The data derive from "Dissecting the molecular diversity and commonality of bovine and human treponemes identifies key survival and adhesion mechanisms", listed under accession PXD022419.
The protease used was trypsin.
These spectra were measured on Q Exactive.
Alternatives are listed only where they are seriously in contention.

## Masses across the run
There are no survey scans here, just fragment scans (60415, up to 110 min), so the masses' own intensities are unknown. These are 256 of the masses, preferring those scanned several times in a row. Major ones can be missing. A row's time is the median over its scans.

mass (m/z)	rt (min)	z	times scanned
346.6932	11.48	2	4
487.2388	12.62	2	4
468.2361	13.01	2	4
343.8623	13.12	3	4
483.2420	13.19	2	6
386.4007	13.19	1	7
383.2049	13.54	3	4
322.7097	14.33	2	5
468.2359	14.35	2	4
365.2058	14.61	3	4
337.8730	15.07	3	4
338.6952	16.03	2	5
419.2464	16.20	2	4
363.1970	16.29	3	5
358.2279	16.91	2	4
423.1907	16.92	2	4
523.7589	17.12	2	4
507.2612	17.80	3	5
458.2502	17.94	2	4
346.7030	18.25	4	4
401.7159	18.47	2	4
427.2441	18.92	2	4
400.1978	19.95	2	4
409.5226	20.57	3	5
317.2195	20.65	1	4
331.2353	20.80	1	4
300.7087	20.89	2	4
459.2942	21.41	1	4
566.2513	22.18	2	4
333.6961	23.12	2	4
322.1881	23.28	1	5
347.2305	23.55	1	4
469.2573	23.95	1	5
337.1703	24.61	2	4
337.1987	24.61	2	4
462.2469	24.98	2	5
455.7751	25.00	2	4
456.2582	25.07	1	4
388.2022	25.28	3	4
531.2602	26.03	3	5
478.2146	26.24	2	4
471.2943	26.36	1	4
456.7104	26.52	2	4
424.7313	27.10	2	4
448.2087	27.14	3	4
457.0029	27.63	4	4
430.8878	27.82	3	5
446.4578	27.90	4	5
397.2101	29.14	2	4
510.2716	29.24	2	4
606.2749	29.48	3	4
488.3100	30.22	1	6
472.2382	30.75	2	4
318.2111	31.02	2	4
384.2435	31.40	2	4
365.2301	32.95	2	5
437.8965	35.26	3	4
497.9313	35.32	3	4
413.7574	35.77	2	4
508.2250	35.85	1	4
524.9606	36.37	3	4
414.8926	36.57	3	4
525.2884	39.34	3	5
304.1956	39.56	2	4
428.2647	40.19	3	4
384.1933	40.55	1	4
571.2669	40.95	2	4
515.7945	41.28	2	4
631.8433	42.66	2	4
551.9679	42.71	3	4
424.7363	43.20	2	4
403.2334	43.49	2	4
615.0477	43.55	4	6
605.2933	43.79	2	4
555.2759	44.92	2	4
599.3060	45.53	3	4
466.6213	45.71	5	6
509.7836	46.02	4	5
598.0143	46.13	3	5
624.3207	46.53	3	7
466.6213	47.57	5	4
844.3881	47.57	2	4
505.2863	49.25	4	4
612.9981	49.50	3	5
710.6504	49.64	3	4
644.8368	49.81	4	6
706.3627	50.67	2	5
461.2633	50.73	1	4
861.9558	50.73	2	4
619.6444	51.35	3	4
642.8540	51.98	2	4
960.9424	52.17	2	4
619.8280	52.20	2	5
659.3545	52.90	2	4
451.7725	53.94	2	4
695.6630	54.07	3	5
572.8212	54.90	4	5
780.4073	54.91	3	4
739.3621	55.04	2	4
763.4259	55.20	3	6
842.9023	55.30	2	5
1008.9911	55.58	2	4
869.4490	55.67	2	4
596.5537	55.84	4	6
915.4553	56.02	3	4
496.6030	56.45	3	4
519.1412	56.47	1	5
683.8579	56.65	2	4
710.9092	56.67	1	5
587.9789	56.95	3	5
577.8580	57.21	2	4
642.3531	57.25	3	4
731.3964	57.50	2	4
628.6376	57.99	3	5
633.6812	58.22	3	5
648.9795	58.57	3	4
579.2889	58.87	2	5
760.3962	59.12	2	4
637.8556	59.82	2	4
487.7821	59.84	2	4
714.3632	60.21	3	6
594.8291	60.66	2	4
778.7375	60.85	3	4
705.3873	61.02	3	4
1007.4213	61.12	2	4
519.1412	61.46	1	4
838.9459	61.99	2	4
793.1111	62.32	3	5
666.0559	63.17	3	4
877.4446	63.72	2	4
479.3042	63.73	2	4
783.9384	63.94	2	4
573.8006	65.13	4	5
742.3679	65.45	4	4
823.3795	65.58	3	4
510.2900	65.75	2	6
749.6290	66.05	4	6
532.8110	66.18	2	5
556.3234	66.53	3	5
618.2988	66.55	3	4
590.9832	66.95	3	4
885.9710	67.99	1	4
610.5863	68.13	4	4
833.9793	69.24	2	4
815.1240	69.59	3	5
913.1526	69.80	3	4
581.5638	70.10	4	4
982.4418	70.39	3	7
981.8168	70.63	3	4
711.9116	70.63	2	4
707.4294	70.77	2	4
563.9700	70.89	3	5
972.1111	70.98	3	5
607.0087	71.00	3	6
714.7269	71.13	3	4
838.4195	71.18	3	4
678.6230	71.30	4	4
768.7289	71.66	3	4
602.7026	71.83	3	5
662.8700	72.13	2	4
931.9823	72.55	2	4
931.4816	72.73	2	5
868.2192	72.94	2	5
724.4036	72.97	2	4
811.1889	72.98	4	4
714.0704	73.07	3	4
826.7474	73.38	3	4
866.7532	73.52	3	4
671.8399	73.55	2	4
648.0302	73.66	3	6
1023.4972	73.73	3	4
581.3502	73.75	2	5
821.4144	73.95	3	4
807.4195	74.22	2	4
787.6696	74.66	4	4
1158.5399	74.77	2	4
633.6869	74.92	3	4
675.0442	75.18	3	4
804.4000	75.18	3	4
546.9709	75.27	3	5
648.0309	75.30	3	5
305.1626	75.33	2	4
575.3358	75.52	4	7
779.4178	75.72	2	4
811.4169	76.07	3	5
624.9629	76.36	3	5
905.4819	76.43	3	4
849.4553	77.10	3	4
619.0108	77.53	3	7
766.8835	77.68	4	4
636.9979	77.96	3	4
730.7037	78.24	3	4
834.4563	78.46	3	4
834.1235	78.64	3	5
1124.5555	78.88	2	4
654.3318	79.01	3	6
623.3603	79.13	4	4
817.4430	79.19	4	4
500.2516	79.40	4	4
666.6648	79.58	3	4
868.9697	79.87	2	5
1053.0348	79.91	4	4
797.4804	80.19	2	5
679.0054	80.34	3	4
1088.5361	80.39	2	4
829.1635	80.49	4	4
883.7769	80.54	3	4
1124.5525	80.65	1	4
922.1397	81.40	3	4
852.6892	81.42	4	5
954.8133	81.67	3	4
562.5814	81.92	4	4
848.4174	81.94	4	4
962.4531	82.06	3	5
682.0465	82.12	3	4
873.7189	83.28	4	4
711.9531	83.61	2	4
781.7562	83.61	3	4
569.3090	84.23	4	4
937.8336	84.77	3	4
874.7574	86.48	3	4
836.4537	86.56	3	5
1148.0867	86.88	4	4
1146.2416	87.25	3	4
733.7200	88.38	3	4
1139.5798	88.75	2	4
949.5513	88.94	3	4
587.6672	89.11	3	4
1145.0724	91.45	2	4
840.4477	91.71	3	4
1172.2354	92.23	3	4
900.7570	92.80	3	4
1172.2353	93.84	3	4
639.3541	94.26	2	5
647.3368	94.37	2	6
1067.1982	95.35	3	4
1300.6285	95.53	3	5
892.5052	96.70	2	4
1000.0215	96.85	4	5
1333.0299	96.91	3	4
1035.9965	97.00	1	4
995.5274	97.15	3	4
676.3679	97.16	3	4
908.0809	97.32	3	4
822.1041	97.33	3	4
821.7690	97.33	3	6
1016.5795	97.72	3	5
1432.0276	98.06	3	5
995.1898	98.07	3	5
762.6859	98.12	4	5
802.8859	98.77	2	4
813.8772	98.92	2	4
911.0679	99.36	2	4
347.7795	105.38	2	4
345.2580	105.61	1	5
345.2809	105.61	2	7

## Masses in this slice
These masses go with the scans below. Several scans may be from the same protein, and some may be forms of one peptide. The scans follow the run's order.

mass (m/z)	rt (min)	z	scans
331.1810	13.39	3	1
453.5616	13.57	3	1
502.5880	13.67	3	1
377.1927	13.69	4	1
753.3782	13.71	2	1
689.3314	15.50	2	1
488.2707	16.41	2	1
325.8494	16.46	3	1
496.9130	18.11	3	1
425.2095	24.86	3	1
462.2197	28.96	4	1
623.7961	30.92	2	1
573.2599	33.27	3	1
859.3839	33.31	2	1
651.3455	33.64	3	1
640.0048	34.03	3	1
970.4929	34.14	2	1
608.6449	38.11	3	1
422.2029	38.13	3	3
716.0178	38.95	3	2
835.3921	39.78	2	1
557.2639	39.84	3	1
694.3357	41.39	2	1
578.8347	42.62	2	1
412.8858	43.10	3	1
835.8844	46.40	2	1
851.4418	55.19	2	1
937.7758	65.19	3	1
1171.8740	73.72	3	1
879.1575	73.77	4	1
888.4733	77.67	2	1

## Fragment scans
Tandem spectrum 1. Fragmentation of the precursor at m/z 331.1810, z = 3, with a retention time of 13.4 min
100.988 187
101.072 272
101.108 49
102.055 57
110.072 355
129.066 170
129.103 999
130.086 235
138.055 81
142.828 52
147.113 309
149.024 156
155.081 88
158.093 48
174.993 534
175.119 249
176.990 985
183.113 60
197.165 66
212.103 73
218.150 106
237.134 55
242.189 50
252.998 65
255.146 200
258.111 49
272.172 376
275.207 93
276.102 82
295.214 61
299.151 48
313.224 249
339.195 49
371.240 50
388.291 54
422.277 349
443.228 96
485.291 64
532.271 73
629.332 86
Peaks accounted for: 147.113 is y1 | 218.150 is y2 | 532.271 is y5 | 313.224 is b3 | 129.103 is y1-H2O | 130.086 is y1-NH3 | 183.113 is b2-NH3 | 295.214 is b3-H2O | 443.228 is b4-NH3 | 101.108 is a1 | 102.055 is imm(E)
Proposed sequence: KALM[Oxidation]AENAK (prob. 0.99)

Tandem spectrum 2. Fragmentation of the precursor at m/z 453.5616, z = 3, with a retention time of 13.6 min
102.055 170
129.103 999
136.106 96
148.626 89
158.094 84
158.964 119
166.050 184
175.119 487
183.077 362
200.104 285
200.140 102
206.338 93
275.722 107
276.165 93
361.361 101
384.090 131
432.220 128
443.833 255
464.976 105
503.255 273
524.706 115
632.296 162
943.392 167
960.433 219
Peaks accounted for: 175.119 is y1 | 432.220 is y3 | 503.255 is y4 | 632.296 is y5 | 960.433 is y8 | 200.104 is b2 | 158.094 is y1-NH3 | 183.077 is b2-NH3 | 200.140 is internal AK | 102.055 is imm(E)
Proposed sequence: AQAKAEQEAQER (prob. 0.99)

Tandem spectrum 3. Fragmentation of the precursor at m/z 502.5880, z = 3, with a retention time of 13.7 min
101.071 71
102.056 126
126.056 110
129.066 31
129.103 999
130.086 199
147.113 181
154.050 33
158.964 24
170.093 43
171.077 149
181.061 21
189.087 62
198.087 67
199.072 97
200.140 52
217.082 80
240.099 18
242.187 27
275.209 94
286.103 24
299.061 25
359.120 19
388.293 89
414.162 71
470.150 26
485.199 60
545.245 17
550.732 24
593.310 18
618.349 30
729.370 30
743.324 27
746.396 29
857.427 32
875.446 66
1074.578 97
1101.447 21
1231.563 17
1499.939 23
Peaks accounted for: 147.113 is y1 | 275.209 is y2 | 388.293 is y3 | 618.349 is y5 | 746.396 is y6 | 875.446 is y7 | 1074.578 is y9 | 1231.563 is b11 | 129.103 is y1-H2O | 130.086 is y1-NH3 | 729.370 is y6-NH3 | 857.427 is y7-H2O | 593.310 is y10-H2O^2 | 198.087 is b2-H2O | 199.072 is b2-NH3 | 286.103 is b3-NH3 | 414.162 is b4-H2O | 485.199 is b5-H2O | 743.324 is b7-NH3 | 1101.447 is b10-NH3 | 550.732 is b10-H2O^2 | 101.071 is a1 | 189.087 is internal SE-CO | 200.140 is internal AK | 217.082 is internal SE | 242.187 is internal LK | 359.120 is internal QDD | 102.056 is imm(E)
Proposed sequence: QSSEAKEQDDLKK (prob. 0.99)

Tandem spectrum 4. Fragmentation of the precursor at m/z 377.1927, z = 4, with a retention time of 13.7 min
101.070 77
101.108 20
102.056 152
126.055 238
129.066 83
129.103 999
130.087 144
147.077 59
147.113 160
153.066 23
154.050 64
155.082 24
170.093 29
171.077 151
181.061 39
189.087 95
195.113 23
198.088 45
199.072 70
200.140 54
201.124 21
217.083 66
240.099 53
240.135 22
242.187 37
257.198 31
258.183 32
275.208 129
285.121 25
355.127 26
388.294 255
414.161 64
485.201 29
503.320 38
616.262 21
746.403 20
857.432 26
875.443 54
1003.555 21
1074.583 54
The same neutral mass as scan 3, at another charge and at about the same time. Recurring here: scan 3's y1, y2, y3, y6, y7 and y9.
Peaks accounted for: 147.113 is y1 | 275.208 is y2 | 388.294 is y3 | 503.320 is y4 | 746.403 is y6 | 875.443 is y7 | 1003.555 is y8 | 1074.583 is y9 | 129.103 is y1-H2O | 130.087 is y1-NH3 | 257.198 is y2-H2O | 258.183 is y2-NH3 | 857.432 is y7-H2O | 198.088 is b2-H2O | 199.072 is b2-NH3 | 285.121 is b3-H2O | 414.161 is b4-H2O | 485.201 is b5-H2O | 101.070 is a1 | 101.108 is imm(K) | 102.056 is imm(E)
Proposed sequence: QSSEAKEQDDLKK (prob. 0.99)

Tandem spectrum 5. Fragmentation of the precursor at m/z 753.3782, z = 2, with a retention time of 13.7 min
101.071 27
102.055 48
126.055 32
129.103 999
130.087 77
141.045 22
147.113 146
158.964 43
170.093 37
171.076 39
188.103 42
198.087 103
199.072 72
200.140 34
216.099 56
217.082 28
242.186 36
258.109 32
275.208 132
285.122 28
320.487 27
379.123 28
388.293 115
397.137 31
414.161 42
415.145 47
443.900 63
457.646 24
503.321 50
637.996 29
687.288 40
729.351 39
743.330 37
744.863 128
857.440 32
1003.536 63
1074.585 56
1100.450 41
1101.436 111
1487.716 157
Same neutral mass as scan 4, in a different charge state and at about the same time. Recurring here: scan 4's y1, y2, y3, y4, y8 and y9.
Peaks accounted for: 147.113 is y1 | 275.208 is y2 | 388.293 is y3 | 503.321 is y4 | 1003.536 is y8 | 1074.585 is y9 | 216.099 is b2 | 129.103 is y1-H2O | 130.087 is y1-NH3 | 857.440 is y7-H2O | 198.087 is b2-H2O | 199.072 is b2-NH3 | 285.122 is b3-H2O | 414.161 is b4-H2O | 415.145 is b4-NH3 | 743.330 is b7-NH3 | 1100.450 is b10-H2O | 1101.436 is b10-NH3 | 101.071 is a1 | 188.103 is a2 | 744.863 is precursor-NH3^2 | 200.140 is internal AK | 217.082 is internal SE | 242.186 is internal LK | 258.109 is internal EQ | 102.055 is imm(E)
Proposed sequence: QSSEAKEQDDLKK (prob. 0.99)

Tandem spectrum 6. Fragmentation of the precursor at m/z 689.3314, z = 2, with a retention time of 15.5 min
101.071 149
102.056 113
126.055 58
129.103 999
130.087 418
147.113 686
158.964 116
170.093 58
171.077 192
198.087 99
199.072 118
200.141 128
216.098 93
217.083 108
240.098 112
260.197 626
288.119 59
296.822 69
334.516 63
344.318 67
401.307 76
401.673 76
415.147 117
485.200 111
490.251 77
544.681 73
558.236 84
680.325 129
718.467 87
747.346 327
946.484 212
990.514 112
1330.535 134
Compared with scan 4, this peptide measures about 128.09 Da lighter. Shared peaks include that scan's y1. Shifted by that mass: scan 4's y3 to 260.197 (y2 here), y7 to 747.346 (y6 here), y9 to 946.484 (y8 here).
Peaks accounted for: 147.113 is y1 | 260.197 is y2 | 490.251 is y4 | 747.346 is y6 | 946.484 is y8 | 216.098 is b2 | 129.103 is y1-H2O | 130.087 is y1-NH3 | 198.087 is b2-H2O | 199.072 is b2-NH3 | 415.147 is b4-NH3 | 485.200 is b5-H2O | 101.071 is a1 | 680.325 is precursor-H2O^2 | 200.141 is internal AK | 217.083 is internal SE | 288.119 is internal SEA | 102.056 is imm(E)
Proposed sequence: QSSEAKEQDDLK (prob. 0.99)

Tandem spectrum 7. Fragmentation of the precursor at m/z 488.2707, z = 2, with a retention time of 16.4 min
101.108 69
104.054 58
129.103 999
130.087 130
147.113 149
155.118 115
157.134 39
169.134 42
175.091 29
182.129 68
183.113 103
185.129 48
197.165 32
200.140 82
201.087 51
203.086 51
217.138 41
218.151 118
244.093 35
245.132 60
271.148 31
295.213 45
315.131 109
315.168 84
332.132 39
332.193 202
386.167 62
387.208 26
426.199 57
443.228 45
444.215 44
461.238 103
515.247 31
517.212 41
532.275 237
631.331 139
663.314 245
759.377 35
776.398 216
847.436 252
Compared with scan 1, this peptide measures about 15.99 Da lighter. Recurring here: that scan's y1, y2 and y5.
Peaks accounted for: 147.113 is y1 | 218.151 is y2 | 332.193 is y3 | 461.238 is y4 | 532.275 is y5 | 663.314 is y6 | 776.398 is y7 | 847.436 is y8 | 200.140 is b2 | 129.103 is y1-H2O | 130.087 is y1-NH3 | 315.168 is y3-NH3 | 443.228 is y4-H2O | 444.215 is y4-NH3 | 515.247 is y5-NH3 | 759.377 is y7-NH3 | 182.129 is b2-H2O | 183.113 is b2-NH3 | 295.213 is b3-H2O | 101.108 is a1 | 157.134 is internal AL-CO | 175.091 is internal MA-CO | 185.129 is internal AL | 201.087 is internal AE | 203.086 is internal MA | 217.138 is internal LM-CO | 244.093 is internal EN | 245.132 is internal LM | 315.131 is internal AEN | 386.167 is internal AENA | 387.208 is internal ALMA | 104.054 is imm(M)
Proposed sequence: KALMAENAK (prob. 0.99)

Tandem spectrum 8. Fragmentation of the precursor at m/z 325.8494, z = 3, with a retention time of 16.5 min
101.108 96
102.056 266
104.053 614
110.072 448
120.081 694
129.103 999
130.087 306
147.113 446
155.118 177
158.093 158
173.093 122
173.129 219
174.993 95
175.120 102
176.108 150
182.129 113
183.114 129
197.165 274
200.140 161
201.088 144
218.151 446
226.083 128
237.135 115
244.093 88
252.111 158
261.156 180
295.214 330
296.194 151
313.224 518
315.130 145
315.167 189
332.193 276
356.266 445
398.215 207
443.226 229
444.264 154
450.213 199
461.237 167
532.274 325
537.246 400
The same neutral mass as scan 7, in a different charge state and at about the same time. The peaks in common include that scan's b2, y1, y2, y3, y4 and y5.
Peaks accounted for: 147.113 is y1 | 218.151 is y2 | 332.193 is y3 | 461.237 is y4 | 532.274 is y5 | 200.140 is b2 | 313.224 is b3 | 444.264 is b4 | 129.103 is y1-H2O | 130.087 is y1-NH3 | 315.167 is y3-NH3 | 443.226 is y4-H2O | 182.129 is b2-H2O | 183.114 is b2-NH3 | 295.214 is b3-H2O | 101.108 is a1 | 173.093 is internal AE-CO | 201.088 is internal AE | 226.083 is internal EN-H2O | 244.093 is internal EN | 315.130 is internal AEN | 102.056 is imm(E) | 104.053 is imm(M)
Proposed sequence: KALMAENAK (prob. 0.99)

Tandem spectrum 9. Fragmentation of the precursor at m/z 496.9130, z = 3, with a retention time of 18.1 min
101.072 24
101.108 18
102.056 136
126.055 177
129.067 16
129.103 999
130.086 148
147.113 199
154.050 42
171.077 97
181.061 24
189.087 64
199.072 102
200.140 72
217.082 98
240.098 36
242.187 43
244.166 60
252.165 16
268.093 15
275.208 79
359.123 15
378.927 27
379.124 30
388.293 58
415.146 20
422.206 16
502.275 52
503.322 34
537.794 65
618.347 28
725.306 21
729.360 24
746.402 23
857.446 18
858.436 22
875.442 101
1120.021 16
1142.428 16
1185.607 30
Compared with scan 4, the neutral mass is about 17.02 Da lighter. The peaks in common include that scan's y1, y2, y3, y4, y6 and y7.
Peaks accounted for: 147.113 is y1 | 275.208 is y2 | 388.293 is y3 | 503.322 is y4 | 252.165 is y4^2 | 618.347 is y5 | 746.402 is y6 | 875.442 is y7 | 502.275 is y8^2 | 537.794 is y9^2 | 199.072 is b2 | 415.146 is b4 | 129.103 is y1-H2O | 130.086 is y1-NH3 | 857.446 is y7-H2O | 1185.607 is y10-H2O | 181.061 is b2-H2O | 268.093 is b3-H2O | 725.306 is b7-H2O | 171.077 is a2 | 359.123 is internal QDD | 101.072 is imm(Q) | 101.108 is imm(K) | 102.056 is imm(E)
Proposed sequence: [Gln->pyro-Glu]-QSSEAKEQDDLKK (prob. 0.99)

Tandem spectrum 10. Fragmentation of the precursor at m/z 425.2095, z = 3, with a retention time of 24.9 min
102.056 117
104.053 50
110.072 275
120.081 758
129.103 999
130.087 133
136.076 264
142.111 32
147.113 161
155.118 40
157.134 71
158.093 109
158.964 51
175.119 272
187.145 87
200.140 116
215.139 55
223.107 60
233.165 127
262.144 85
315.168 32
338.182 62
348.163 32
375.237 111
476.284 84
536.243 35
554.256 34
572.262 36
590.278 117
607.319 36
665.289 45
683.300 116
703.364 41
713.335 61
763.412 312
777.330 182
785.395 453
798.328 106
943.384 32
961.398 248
Peaks accounted for: 175.119 is y1 | 338.182 is y2 | 554.256 is y4 | 683.300 is y5 | 798.328 is y6 | 961.398 is y7 | 476.284 is b4 | 158.093 is y1-NH3 | 536.243 is y4-H2O | 665.289 is y5-H2O | 943.384 is y7-H2O | 157.134 is a2 | 102.056 is imm(E) | 136.076 is imm(Y)
Proposed sequence: LAKYDEESYR (prob. 0.99)

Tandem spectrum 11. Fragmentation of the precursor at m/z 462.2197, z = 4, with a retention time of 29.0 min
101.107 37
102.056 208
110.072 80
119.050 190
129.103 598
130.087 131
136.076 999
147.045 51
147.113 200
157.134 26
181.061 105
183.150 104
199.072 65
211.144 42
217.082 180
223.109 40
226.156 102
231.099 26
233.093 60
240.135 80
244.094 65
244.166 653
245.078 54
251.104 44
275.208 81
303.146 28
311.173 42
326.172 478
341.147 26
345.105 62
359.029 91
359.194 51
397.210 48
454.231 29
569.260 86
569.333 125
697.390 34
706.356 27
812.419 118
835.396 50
Peaks accounted for: 147.113 is y1 | 275.208 is y2 | 129.103 is y1-H2O | 130.087 is y1-NH3 | 251.104 is a2 | 101.107 is imm(K) | 102.056 is imm(E) | 136.076 is imm(Y)
Proposed sequence: YDEESYRLGEEAEKK (prob. 0.60) or none of these (prob. 0.40)

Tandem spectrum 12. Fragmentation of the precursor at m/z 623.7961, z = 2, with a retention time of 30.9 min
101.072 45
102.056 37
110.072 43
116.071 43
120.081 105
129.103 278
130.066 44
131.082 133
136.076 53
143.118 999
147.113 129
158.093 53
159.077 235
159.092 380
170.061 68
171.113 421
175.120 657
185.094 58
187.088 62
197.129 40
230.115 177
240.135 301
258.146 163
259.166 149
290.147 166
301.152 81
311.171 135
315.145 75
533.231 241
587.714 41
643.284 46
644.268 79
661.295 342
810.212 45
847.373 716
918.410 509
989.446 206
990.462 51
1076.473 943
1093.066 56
Peaks accounted for: 175.120 is y1 | 290.147 is y2 | 533.231 is y4 | 661.295 is y5 | 847.373 is y6 | 918.410 is y7 | 989.446 is y8 | 1076.473 is y9 | 171.113 is b2 | 258.146 is b3 | 158.093 is y1-NH3 | 643.284 is y5-H2O | 644.268 is y5-NH3 | 240.135 is b3-H2O | 311.171 is b4-H2O | 143.118 is a2 | 131.082 is internal SA-CO | 159.077 is internal SA | 230.115 is internal SAA | 315.145 is internal WQ | 101.072 is imm(Q) | 102.056 is imm(E) | 159.092 is imm(W)
Proposed sequence: AVSAAWQNEDR (prob. 0.99)

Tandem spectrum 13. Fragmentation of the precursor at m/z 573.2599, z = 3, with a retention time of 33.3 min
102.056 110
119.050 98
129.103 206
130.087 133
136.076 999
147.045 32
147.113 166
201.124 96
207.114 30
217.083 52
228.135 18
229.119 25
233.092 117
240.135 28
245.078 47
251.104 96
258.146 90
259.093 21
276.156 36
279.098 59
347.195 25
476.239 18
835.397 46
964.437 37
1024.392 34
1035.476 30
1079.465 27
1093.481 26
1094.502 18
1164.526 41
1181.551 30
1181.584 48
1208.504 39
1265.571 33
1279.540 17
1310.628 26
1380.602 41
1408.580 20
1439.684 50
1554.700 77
Peaks accounted for: 147.113 is y1 | 276.156 is y2 | 347.195 is y3 | 476.239 is y4 | 1181.584 is y10 | 1310.628 is y11 | 1439.684 is y12 | 1554.700 is y13 | 279.098 is b2 | 129.103 is y1-H2O | 130.087 is y1-NH3 | 258.146 is y2-H2O | 251.104 is a2 | 217.083 is internal ES | 245.078 is internal DE | 259.093 is internal EE | 102.056 is imm(E) | 136.076 is imm(Y)
Proposed sequence: YDEESYRLGEEAEK (prob. 0.99)

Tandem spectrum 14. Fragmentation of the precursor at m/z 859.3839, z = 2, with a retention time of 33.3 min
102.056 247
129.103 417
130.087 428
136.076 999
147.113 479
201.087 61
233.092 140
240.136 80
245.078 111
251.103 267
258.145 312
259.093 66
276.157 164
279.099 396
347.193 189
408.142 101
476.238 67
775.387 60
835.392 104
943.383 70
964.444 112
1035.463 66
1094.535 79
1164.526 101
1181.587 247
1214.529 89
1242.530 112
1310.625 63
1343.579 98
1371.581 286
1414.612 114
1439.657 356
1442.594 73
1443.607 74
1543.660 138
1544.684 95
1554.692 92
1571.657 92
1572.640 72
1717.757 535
Same neutral mass as scan 13, in a different charge state and at about the same time. Recurring here: scan 13's y1, y2, y3, y4, y10, y11, y12 and y13.
Peaks accounted for: 147.113 is y1 | 276.157 is y2 | 347.193 is y3 | 476.238 is y4 | 775.387 is y7 | 1181.587 is y10 | 1310.625 is y11 | 1439.657 is y12 | 1554.692 is y13 | 279.099 is b2 | 408.142 is b3 | 943.383 is b7 | 1242.530 is b10 | 1371.581 is b11 | 1442.594 is b12 | 1571.657 is b13 | 129.103 is y1-H2O | 130.087 is y1-NH3 | 258.145 is y2-H2O | 251.103 is a2 | 1214.529 is a10 | 1343.579 is a11 | 1414.612 is a12 | 1543.660 is a13 | 1717.757 is precursor | 201.087 is internal EA | 245.078 is internal DE | 259.093 is internal EE | 102.056 is imm(E) | 136.076 is imm(Y) | 1443.607 is b12 iso1
Proposed sequence: YDEESYRLGEEAEK (prob. 0.99)

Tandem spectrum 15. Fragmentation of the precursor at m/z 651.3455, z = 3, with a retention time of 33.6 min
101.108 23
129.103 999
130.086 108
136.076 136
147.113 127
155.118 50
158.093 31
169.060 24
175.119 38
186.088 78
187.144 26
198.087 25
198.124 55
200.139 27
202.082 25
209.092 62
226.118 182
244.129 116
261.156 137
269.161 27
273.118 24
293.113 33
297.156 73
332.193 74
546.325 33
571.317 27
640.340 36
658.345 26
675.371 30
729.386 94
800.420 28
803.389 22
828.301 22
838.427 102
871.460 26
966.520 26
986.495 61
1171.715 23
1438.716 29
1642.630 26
Peaks accounted for: 147.113 is y1 | 261.156 is y2 | 332.193 is y3 | 546.325 is y5 | 675.371 is y6 | 838.427 is y7 | 966.520 is y8 | 1438.716 is y14 | 200.139 is b2 | 571.317 is b6 | 658.345 is b7 | 729.386 is b8 | 800.420 is b9 | 871.460 is b10 | 986.495 is b11 | 129.103 is y1-H2O | 130.086 is y1-NH3 | 244.129 is y2-NH3 | 297.156 is b3-NH3 | 640.340 is b7-H2O | 101.108 is a1 | 158.093 is internal AN-CO | 186.088 is internal AN | 202.082 is internal NS | 273.118 is internal ANS | 293.113 is internal YE | 136.076 is imm(Y)
Proposed sequence: KANSLGSAAADKYETLANK (prob. 0.99)

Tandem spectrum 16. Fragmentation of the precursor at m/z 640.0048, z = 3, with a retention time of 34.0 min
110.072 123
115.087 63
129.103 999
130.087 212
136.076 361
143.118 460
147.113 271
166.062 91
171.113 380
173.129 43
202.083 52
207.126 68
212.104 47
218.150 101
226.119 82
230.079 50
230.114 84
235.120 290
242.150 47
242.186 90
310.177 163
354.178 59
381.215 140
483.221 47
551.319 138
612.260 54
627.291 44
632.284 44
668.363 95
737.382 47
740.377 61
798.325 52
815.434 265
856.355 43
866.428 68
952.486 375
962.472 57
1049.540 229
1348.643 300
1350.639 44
Peaks accounted for: 147.113 is y1 | 218.150 is y2 | 381.215 is y3 | 551.319 is y5 | 737.382 is y7 | 866.428 is y8 | 1348.643 is y12 | 171.113 is b2 | 242.150 is b3 | 129.103 is y1-H2O | 130.087 is y1-NH3 | 143.118 is a2 | 212.104 is internal AAS-H2O | 226.119 is internal PQ | 230.114 is internal AAS | 242.186 is internal LK | 354.178 is internal PQQ | 483.221 is internal PQQE | 612.260 is internal PQQEE | 136.076 is imm(Y)
Proposed sequence: VAASLKPQQEEADGIYAK (prob. 0.99)
Likely interfering peptide: NDPHFSTGLYK (2+, m/z 639.81): 230.079 is b2 | 310.177 is y2 | 668.363 is y6 | 815.434 is y7 | 952.486 is y8 | 1049.540 is y9

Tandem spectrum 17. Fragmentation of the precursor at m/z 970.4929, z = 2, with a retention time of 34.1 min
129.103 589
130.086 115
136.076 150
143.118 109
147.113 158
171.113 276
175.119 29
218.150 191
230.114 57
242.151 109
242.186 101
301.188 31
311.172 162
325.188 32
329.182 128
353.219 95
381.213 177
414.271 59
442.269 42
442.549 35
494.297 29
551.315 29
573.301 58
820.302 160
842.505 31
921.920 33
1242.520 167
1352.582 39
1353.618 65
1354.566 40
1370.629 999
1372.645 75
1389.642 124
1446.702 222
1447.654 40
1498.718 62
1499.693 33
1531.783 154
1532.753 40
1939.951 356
Against scan 16, this peptide measures about 21.98 Da heavier. The peaks in common include scan 16's b2, b3, y1, y2, y3 and y5. Moved by the same mass: scan 16's y12 to 1370.629.
Peaks accounted for: 147.113 is y1 | 218.150 is y2 | 381.213 is y3 | 494.297 is y4 | 551.315 is y5 | 1370.629 is y12 | 1498.718 is y13 | 171.113 is b2 | 242.151 is b3 | 329.182 is b4 | 442.269 is b5 | 1446.702 is b14 | 129.103 is y1-H2O | 130.086 is y1-NH3 | 311.172 is b4-H2O | 1372.645 is b13-NH3 | 143.118 is a2 | 301.188 is a4 | 414.271 is a5 | 230.114 is internal AAS | 242.186 is internal LK | 136.076 is imm(Y)
Proposed sequence: VAASLKPQQEEADGIYAK plus a sodium ion in place of a proton (+21.982 Da), site not determined (prob. 0.90)

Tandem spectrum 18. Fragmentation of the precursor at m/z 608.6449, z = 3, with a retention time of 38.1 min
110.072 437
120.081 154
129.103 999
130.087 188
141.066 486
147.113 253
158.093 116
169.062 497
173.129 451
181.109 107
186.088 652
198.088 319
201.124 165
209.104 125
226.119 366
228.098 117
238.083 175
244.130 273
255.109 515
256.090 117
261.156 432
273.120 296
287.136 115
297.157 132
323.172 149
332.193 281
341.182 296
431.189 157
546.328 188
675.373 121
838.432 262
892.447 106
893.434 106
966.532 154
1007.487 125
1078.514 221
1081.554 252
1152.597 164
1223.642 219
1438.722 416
Compared with scan 15, the neutral mass is about 128.10 Da lighter. The peaks in common include scan 15's y1, y2, y3, y5, y6, y7, y8 and y14.
Peaks accounted for: 147.113 is y1 | 261.156 is y2 | 332.193 is y3 | 546.328 is y5 | 675.373 is y6 | 838.432 is y7 | 966.532 is y8 | 1081.554 is y9 | 1152.597 is y10 | 1223.642 is y11 | 1438.722 is y14 | 186.088 is b2 | 273.120 is b3 | 129.103 is y1-H2O | 130.087 is y1-NH3 | 244.130 is y2-NH3 | 169.062 is b2-NH3 | 255.109 is b3-H2O | 256.090 is b3-NH3 | 158.093 is a2 | 173.129 is internal SL-CO | 201.124 is internal SL | 287.136 is internal GSAA
Proposed sequence: ANSLGSAAADKYETLANK (prob. 0.99)

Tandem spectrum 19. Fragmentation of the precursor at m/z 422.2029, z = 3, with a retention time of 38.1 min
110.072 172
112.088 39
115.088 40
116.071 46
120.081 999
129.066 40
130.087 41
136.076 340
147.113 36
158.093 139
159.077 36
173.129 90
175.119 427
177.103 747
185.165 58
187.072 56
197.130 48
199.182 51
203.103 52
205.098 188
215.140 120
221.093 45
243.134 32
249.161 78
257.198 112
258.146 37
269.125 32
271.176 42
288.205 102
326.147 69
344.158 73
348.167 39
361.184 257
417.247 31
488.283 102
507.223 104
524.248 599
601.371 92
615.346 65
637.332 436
Peaks accounted for: 175.119 is y1 | 158.093 is y1-NH3 | 110.072 is imm(H) | 112.088 is imm(R-NH3) | 120.081 is imm(F)
Proposed sequence: NTPGFFTHGMR (prob. 0.60) or none of these (prob. 0.40)

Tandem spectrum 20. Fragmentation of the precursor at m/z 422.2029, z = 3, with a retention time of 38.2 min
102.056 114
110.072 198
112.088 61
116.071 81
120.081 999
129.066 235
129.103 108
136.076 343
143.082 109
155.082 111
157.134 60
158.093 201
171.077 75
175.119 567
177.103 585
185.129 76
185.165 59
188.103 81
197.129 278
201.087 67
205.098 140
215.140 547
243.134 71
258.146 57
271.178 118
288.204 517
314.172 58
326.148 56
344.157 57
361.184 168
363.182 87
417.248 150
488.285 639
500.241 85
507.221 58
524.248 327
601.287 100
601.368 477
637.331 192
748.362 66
Peaks accounted for: 175.119 is y1 | 363.182 is y3 | 500.241 is y4 | 601.287 is y5 | 748.362 is y6 | 158.093 is y1-NH3 | 188.103 is a2 | 110.072 is imm(H) | 112.088 is imm(R-NH3) | 120.081 is imm(F)
Proposed sequence: NTPGFFTHGMR (prob. 0.99)

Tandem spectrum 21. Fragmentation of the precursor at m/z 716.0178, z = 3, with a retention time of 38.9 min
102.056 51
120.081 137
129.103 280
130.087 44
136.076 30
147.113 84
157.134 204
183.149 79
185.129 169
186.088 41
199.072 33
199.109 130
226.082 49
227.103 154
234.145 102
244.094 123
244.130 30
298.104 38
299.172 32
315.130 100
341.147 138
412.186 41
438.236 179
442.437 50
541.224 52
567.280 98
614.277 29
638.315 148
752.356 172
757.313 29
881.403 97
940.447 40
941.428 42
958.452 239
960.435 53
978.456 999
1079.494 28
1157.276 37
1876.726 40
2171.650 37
Peaks accounted for: 147.113 is y1 | 234.145 is y2 | 438.236 is y4 | 567.280 is y5 | 638.315 is y6 | 752.356 is y7 | 881.403 is y8 | 978.456 is y9 | 185.129 is b2 | 299.172 is b3 | 614.277 is b6 | 958.452 is b9 | 129.103 is y1-H2O | 130.087 is y1-NH3 | 960.435 is y9-H2O | 940.447 is b9-H2O | 941.428 is b9-NH3 | 157.134 is a2 | 186.088 is internal AN | 199.109 is internal PE-CO | 226.082 is internal NE-H2O | 227.103 is internal PE | 244.094 is internal NE | 244.130 is internal DK | 315.130 is internal ANE | 341.147 is internal PEN | 412.186 is internal PENA | 541.224 is internal PENAE | 102.056 is imm(E) | 120.081 is imm(F)
Proposed sequence: LANEADKESPLPENAEGFSK (prob. 0.99)

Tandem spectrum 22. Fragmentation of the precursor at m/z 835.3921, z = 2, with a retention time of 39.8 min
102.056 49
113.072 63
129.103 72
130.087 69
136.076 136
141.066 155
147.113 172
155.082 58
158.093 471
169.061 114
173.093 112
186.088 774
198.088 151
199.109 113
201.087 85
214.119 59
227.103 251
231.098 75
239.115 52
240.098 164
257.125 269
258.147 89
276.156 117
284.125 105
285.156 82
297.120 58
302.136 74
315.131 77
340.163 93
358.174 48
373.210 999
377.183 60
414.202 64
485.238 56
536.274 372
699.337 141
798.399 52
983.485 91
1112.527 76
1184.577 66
Peaks accounted for: 147.113 is y1 | 276.156 is y2 | 373.210 is y3 | 536.274 is y4 | 699.337 is y5 | 798.399 is y6 | 983.485 is y8 | 1112.527 is y9 | 186.088 is b2 | 257.125 is b3 | 358.174 is b4 | 129.103 is y1-H2O | 130.087 is y1-NH3 | 258.147 is y2-H2O | 169.061 is b2-NH3 | 239.115 is b3-H2O | 240.098 is b3-NH3 | 340.163 is b4-H2O | 158.093 is a2 | 155.082 is internal AT-H2O | 173.093 is internal AT | 199.109 is internal PE-CO | 201.087 is internal EA | 214.119 is internal NV | 227.103 is internal PE | 231.098 is internal TE | 284.125 is internal ATE-H2O | 285.156 is internal ANV | 297.120 is internal EAN-H2O | 302.136 is internal ATE | 315.131 is internal EAN | 377.183 is internal NVY | 414.202 is internal EANV | 102.056 is imm(E) | 136.076 is imm(Y)
Proposed sequence: NAATEAEANVYYPEK (prob. 0.99)

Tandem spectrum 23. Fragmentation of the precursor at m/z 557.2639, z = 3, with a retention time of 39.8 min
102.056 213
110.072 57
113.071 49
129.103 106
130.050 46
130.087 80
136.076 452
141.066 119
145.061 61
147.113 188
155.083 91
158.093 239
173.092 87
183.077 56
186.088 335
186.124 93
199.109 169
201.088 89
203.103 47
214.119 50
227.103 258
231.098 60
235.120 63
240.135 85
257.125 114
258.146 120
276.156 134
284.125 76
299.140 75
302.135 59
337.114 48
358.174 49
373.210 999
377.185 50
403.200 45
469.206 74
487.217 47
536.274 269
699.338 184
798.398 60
Same neutral mass as scan 22, at another charge and at about the same time. Recurring here: that scan's b3, b4, y1, y2, y3, y4, y5 and y6.
Peaks accounted for: 147.113 is y1 | 276.156 is y2 | 373.210 is y3 | 536.274 is y4 | 699.338 is y5 | 798.398 is y6 | 186.088 is b2 | 257.125 is b3 | 358.174 is b4 | 487.217 is b5 | 129.103 is y1-H2O | 130.087 is y1-NH3 | 258.146 is y2-H2O | 469.206 is b5-H2O | 158.093 is a2 | 155.083 is internal AT-H2O | 173.092 is internal AT | 183.077 is internal EA-H2O | 186.124 is internal NV-CO | 199.109 is internal PE-CO | 201.088 is internal EA | 203.103 is internal TE-CO | 214.119 is internal NV | 227.103 is internal PE | 231.098 is internal TE | 284.125 is internal ATE-H2O | 302.135 is internal ATE | 377.185 is internal NVY | 102.056 is imm(E) | 136.076 is imm(Y)
Proposed sequence: NAATEAEANVYYPEK (prob. 0.99)

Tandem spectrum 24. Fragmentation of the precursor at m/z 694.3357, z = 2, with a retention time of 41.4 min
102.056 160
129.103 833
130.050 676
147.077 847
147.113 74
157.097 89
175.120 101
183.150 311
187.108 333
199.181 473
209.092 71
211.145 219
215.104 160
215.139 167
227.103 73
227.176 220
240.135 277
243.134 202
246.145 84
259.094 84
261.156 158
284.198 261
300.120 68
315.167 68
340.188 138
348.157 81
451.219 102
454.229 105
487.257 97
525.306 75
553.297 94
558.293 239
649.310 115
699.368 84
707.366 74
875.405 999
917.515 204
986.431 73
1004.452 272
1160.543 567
Peaks accounted for: 147.077 is y1 | 246.145 is y2 | 699.368 is y7 | 243.134 is b2 | 130.050 is y1-NH3 | 215.139 is a2 | 340.188 is internal EPI | 454.229 is internal PIEGG | 553.297 is internal PIEGGV | 102.056 is imm(E)
Proposed sequence: IESTEEPIEGGVQ (prob. 0.90)
Likely interfering peptide: IIGVEPENAASMR (2+, m/z 693.86): 175.120 is y1 | 227.176 is b2 | 284.198 is b3 | 649.310 is y6 | 875.405 is y8 | 1004.452 is y9 | 1160.543 is y11

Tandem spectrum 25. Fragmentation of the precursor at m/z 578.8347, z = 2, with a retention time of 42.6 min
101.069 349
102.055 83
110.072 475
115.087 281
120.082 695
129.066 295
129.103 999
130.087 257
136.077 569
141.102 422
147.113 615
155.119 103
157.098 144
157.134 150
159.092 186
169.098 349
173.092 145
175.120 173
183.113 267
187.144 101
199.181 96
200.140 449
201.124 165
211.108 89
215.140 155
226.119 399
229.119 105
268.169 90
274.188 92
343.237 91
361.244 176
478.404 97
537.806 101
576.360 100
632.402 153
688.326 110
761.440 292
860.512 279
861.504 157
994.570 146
Peaks accounted for: 147.113 is y1 | 361.244 is y3 | 632.402 is y6 | 761.440 is y7 | 860.512 is y8 | 169.098 is b2 | 129.103 is y1-H2O | 130.087 is y1-NH3 | 343.237 is y3-H2O | 141.102 is a2 | 102.055 is imm(E)
Proposed sequence: APQVESLATLK (prob. 0.99)

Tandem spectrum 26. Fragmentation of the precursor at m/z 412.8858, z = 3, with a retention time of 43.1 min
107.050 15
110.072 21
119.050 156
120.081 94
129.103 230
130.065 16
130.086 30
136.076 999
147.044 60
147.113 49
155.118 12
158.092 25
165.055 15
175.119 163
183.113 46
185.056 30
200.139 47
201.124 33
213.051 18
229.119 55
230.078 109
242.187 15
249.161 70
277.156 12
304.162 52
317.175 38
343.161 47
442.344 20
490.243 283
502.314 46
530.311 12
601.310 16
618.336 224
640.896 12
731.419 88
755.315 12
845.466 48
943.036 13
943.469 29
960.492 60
Peaks accounted for: 175.119 is y1 | 304.162 is y2 | 490.243 is y3 | 618.336 is y4 | 731.419 is y5 | 845.466 is y6 | 960.492 is y7 | 277.156 is b2 | 158.092 is y1-NH3 | 943.469 is y7-NH3 | 249.161 is a2 | 201.124 is internal LD-CO | 229.119 is internal LD | 230.078 is internal DN | 242.187 is internal LK | 343.161 is internal LDN | 136.076 is imm(Y)
Proposed sequence: YLDNLKWER (prob. 0.99)

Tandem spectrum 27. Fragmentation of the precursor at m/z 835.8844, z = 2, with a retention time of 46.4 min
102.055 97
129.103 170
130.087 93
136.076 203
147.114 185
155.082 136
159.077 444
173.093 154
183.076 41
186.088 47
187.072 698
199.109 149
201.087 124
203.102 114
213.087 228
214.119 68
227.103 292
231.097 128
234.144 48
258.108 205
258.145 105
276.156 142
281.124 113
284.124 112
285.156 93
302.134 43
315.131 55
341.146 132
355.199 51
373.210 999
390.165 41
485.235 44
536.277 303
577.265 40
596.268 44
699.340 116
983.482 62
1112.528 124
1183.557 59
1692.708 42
Compared with scan 23, the neutral mass is about 0.98 Da heavier. The peaks in common include that scan's y1, y2, y3, y4 and y5. Moved by the same mass: that scan's b2 to 187.072, b3 to 258.108.
Peaks accounted for: 147.114 is y1 | 276.156 is y2 | 373.210 is y3 | 536.277 is y4 | 699.340 is y5 | 983.482 is y8 | 1112.528 is y9 | 1183.557 is y10 | 187.072 is b2 | 258.108 is b3 | 129.103 is y1-H2O | 130.087 is y1-NH3 | 258.145 is y2-H2O | 355.199 is y3-H2O | 341.146 is b4-H2O | 159.077 is a2 | 155.082 is internal AT-H2O | 173.093 is internal AT | 183.076 is internal EA-H2O | 186.088 is internal AN | 199.109 is internal PE-CO | 201.087 is internal EA | 203.102 is internal TE-CO | 213.087 is internal TE-H2O | 214.119 is internal NV | 227.103 is internal PE | 231.097 is internal TE | 284.124 is internal ATE-H2O | 285.156 is internal ANV | 302.134 is internal ATE | 315.131 is internal EAN | 390.165 is internal YPE | 102.055 is imm(E) | 136.076 is imm(Y)
Proposed sequence: N[Deamidated]AATEAEANVYYPEK (prob. 0.98)

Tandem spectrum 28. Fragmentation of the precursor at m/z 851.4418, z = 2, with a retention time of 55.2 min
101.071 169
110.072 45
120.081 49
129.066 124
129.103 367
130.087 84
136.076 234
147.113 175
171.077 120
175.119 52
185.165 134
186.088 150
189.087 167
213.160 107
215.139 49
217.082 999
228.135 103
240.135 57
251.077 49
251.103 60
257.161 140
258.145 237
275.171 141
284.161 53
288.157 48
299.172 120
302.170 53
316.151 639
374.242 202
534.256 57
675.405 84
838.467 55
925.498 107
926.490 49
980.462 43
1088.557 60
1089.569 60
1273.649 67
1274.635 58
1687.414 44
Peaks accounted for: 147.113 is y1 | 275.171 is y2 | 374.242 is y3 | 675.405 is y6 | 838.467 is y7 | 925.498 is y8 | 1088.557 is y9 | 1273.649 is y11 | 217.082 is b2 | 316.151 is b3 | 129.103 is y1-H2O | 130.087 is y1-NH3 | 257.161 is y2-H2O | 258.145 is y2-NH3 | 189.087 is a2 | 288.157 is a3 | 185.165 is internal VL-CO | 186.088 is internal GQ | 213.160 is internal VL | 215.139 is internal TL | 228.135 is internal VQ | 251.103 is internal YS | 284.161 is internal STL-H2O | 299.172 is internal LGQ | 302.170 is internal STL | 101.071 is imm(Q) | 136.076 is imm(Y) | 1089.569 is y9 iso1
Proposed sequence: TDVLGQYSYSTLVQK (prob. 0.99)

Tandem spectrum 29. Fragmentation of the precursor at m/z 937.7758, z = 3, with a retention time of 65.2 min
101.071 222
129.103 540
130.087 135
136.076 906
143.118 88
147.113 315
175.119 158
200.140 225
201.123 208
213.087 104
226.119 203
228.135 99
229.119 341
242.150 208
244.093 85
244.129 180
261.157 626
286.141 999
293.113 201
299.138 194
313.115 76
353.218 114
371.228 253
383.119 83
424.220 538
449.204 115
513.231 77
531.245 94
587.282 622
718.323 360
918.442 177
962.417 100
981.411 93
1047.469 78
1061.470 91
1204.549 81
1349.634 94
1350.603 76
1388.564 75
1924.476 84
Peaks accounted for: 147.113 is y1 | 261.157 is y2 | 424.220 is y3 | 587.282 is y4 | 718.323 is y5 | 918.442 is y7 | 229.119 is b2 | 286.141 is b3 | 129.103 is y1-H2O | 130.087 is y1-NH3 | 244.129 is y2-NH3 | 962.417 is b9-H2O | 201.123 is a2 | 242.150 is internal LQ | 244.093 is internal NE | 293.113 is internal YE | 449.204 is internal DGLY | 101.071 is imm(Q) | 136.076 is imm(Y)
Proposed sequence: IDGLYESDSVAALQTSNESLMYYNK (prob. 0.90)

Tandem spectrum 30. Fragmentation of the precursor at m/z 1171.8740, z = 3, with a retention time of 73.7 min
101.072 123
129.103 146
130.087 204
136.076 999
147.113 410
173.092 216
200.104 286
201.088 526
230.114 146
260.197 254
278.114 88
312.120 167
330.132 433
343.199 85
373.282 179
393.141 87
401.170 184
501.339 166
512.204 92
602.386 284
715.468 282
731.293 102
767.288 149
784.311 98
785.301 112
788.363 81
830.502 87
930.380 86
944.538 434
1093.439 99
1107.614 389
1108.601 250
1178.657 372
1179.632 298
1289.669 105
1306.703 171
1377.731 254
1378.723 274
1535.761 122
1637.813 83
Peaks accounted for: 147.113 is y1 | 260.197 is y2 | 373.282 is y3 | 501.339 is y4 | 602.386 is y5 | 715.468 is y6 | 830.502 is y7 | 944.538 is y8 | 1107.614 is y9 | 1178.657 is y10 | 1306.703 is y11 | 1377.731 is y12 | 201.088 is b2 | 330.132 is b3 | 401.170 is b4 | 731.293 is b7 | 930.380 is b9 | 1093.439 is b10 | 129.103 is y1-H2O | 130.087 is y1-NH3 | 1289.669 is y11-NH3 | 312.120 is b3-H2O | 512.204 is b5-H2O | 784.311 is b8-H2O | 785.301 is b8-NH3 | 173.092 is a2 | 200.104 is internal AQ | 230.114 is internal TQ | 278.114 is internal YN | 343.199 is internal LTQ | 393.141 is internal YND | 101.072 is imm(Q) | 136.076 is imm(Y) | 1378.723 is y12 iso1
Proposed sequence: AEEAENSAQYEQSYGGYTSAAQAYNDLTQIIK (prob. 0.99)

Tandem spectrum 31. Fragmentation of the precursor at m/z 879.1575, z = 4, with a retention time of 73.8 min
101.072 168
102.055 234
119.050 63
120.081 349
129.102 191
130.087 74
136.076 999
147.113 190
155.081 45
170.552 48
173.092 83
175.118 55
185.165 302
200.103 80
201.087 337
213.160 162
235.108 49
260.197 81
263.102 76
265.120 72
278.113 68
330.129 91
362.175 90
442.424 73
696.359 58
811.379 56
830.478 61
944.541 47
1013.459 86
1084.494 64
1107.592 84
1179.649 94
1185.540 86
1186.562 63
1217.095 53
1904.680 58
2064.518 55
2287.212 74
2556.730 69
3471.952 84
Same neutral mass as scan 30, in a different charge state and at about the same time. Recurring here: scan 30's b2, b3, y1, y2 and y8.
Peaks accounted for: 147.113 is y1 | 260.197 is y2 | 944.541 is y8 | 201.087 is b2 | 330.129 is b3 | 129.102 is y1-H2O | 130.087 is y1-NH3 | 173.092 is a2 | 278.113 is internal YGG | 101.072 is imm(Q) | 102.055 is imm(E) | 136.076 is imm(Y)
Proposed sequence: AEEAENSAQYEQSYGGYTSAAQAYNDLTQIIK (prob. 0.60) or none of these (prob. 0.40)
Likely interfering peptide: LVFDVTAAMDAYDLSK (2+, m/z 879.94): 213.160 is b2 | 696.359 is y6 | 811.379 is y7 | 1013.459 is y9 | 1084.494 is y10 | 1185.540 is y11

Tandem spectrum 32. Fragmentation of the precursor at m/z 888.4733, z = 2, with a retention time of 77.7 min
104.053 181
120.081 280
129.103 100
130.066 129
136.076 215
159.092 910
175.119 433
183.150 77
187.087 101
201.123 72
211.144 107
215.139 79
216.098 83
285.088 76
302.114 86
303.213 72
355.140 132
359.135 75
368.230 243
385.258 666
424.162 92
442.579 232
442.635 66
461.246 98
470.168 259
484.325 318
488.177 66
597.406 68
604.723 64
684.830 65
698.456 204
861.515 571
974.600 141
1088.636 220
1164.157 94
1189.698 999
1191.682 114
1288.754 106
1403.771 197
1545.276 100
Peaks accounted for: 175.119 is y1 | 385.258 is y3 | 484.325 is y4 | 597.406 is y5 | 698.456 is y6 | 861.515 is y7 | 974.600 is y8 | 1088.636 is y9 | 1189.698 is y10 | 1288.754 is y11 | 1403.771 is y12 | 488.177 is b4 | 368.230 is y3-NH3 | 355.140 is b3-H2O | 470.168 is b4-H2O | 183.150 is internal PL-CO | 201.123 is internal VT | 211.144 is internal PL | 215.139 is internal TI | 216.098 is internal TN | 302.114 is internal WD | 359.135 is internal GWD | 136.076 is imm(Y) | 159.092 is imm(W)
Proposed sequence: EGWDVTNLYTIVPLR (prob. 0.99)

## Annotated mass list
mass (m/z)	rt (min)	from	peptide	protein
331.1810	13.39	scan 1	KALM[Oxidation]AENAK	a variant or close relative of tmpA
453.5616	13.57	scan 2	AQAKAEQEAQER	tmpA
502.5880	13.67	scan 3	QSSEAKEQDDLKK	tmpA
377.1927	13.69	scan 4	QSSEAKEQDDLKK	tmpA
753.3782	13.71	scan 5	QSSEAKEQDDLKK	tmpA
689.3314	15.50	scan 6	QSSEAKEQDDLK	tmpA
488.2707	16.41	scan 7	KALMAENAK	a variant or close relative of tmpA
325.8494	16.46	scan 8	KALMAENAK	a variant or close relative of tmpA
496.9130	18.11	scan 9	[Gln->pyro-Glu]-QSSEAKEQDDLKK	tmpA
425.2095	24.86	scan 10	LAKYDEESYR	tmpA
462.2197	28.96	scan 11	YDEESYRLGEEAEKK (uncertain)	tmpA, if the peptide is right
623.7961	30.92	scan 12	AVSAAWQNEDR	Polysaccharide deacetylase (A0A0B7GVR5)
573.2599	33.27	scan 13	YDEESYRLGEEAEK	tmpA
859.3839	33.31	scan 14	YDEESYRLGEEAEK	tmpA
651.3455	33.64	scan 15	KANSLGSAAADKYETLANK	tmpA
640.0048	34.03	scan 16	VAASLKPQQEEADGIYAK	tmpA
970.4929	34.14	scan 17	VAASLKPQQEEADGIYAK + a sodium ion in place of a proton (+21.982 Da) (site open)	tmpA
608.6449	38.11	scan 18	ANSLGSAAADKYETLANK	tmpA
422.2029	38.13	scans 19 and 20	NTPGFFTHGMR	Polysaccharide deacetylase (A0A0B7GVR5)
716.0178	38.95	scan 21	LANEADKESPLPENAEGFSK	tmpA
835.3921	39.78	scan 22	NAATEAEANVYYPEK	tmpA
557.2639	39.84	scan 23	NAATEAEANVYYPEK	tmpA
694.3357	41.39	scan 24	IESTEEPIEGGVQ	tmpA
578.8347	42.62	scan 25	APQVESLATLK	Type III restriction endonuclease subunit R (A0AAE6IU09)
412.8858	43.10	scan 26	YLDNLKWER	Polysaccharide deacetylase (A0A0B7GVR5)
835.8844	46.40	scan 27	N[Deamidated]AATEAEANVYYPEK	tmpA
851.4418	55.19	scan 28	TDVLGQYSYSTLVQK	Polysaccharide deacetylase (A0A0B7GVR5)
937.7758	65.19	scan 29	IDGLYESDSVAALQTSNESLMYYNK	a variant or close relative of tmpA
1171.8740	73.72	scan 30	AEEAENSAQYEQSYGGYTSAAQAYNDLTQIIK	tmpA
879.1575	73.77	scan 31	AEEAENSAQYEQSYGGYTSAAQAYNDLTQIIK (uncertain)	tmpA, if the peptide is right
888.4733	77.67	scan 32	EGWDVTNLYTIVPLR	Type III restriction endonuclease subunit R (A0AAE6IU09)

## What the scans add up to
- Scans 1, 2, 3, 4, 5, 6, 7, 8, 9, 10, 13, 14, 15, 16, 17, 18, 21, 22, 23, 24, 27, 29 and 30: 14 peptides of Treponemal membrane protein A (tmpA, P29721, Treponema phagedenis) or of its close relatives. Scans 11 and 31 may belong here too.
- Scans 12, 20, 26 and 28: 4 peptides of Polysaccharide deacetylase (FUT82_07660, A0A0B7GVR5, Treponema phagedenis). These scans cover residues 44-58, 406-416, 472-480 and 545-555 of its 768 residues. Scan 19 may belong here too.
- Scans 25 and 32: 2 peptides of Type III restriction endonuclease subunit R (FUT82_10110, A0AAE6IU09, Treponema phagedenis). These scans cover residues 17-27 and 389-403 of its 897 residues.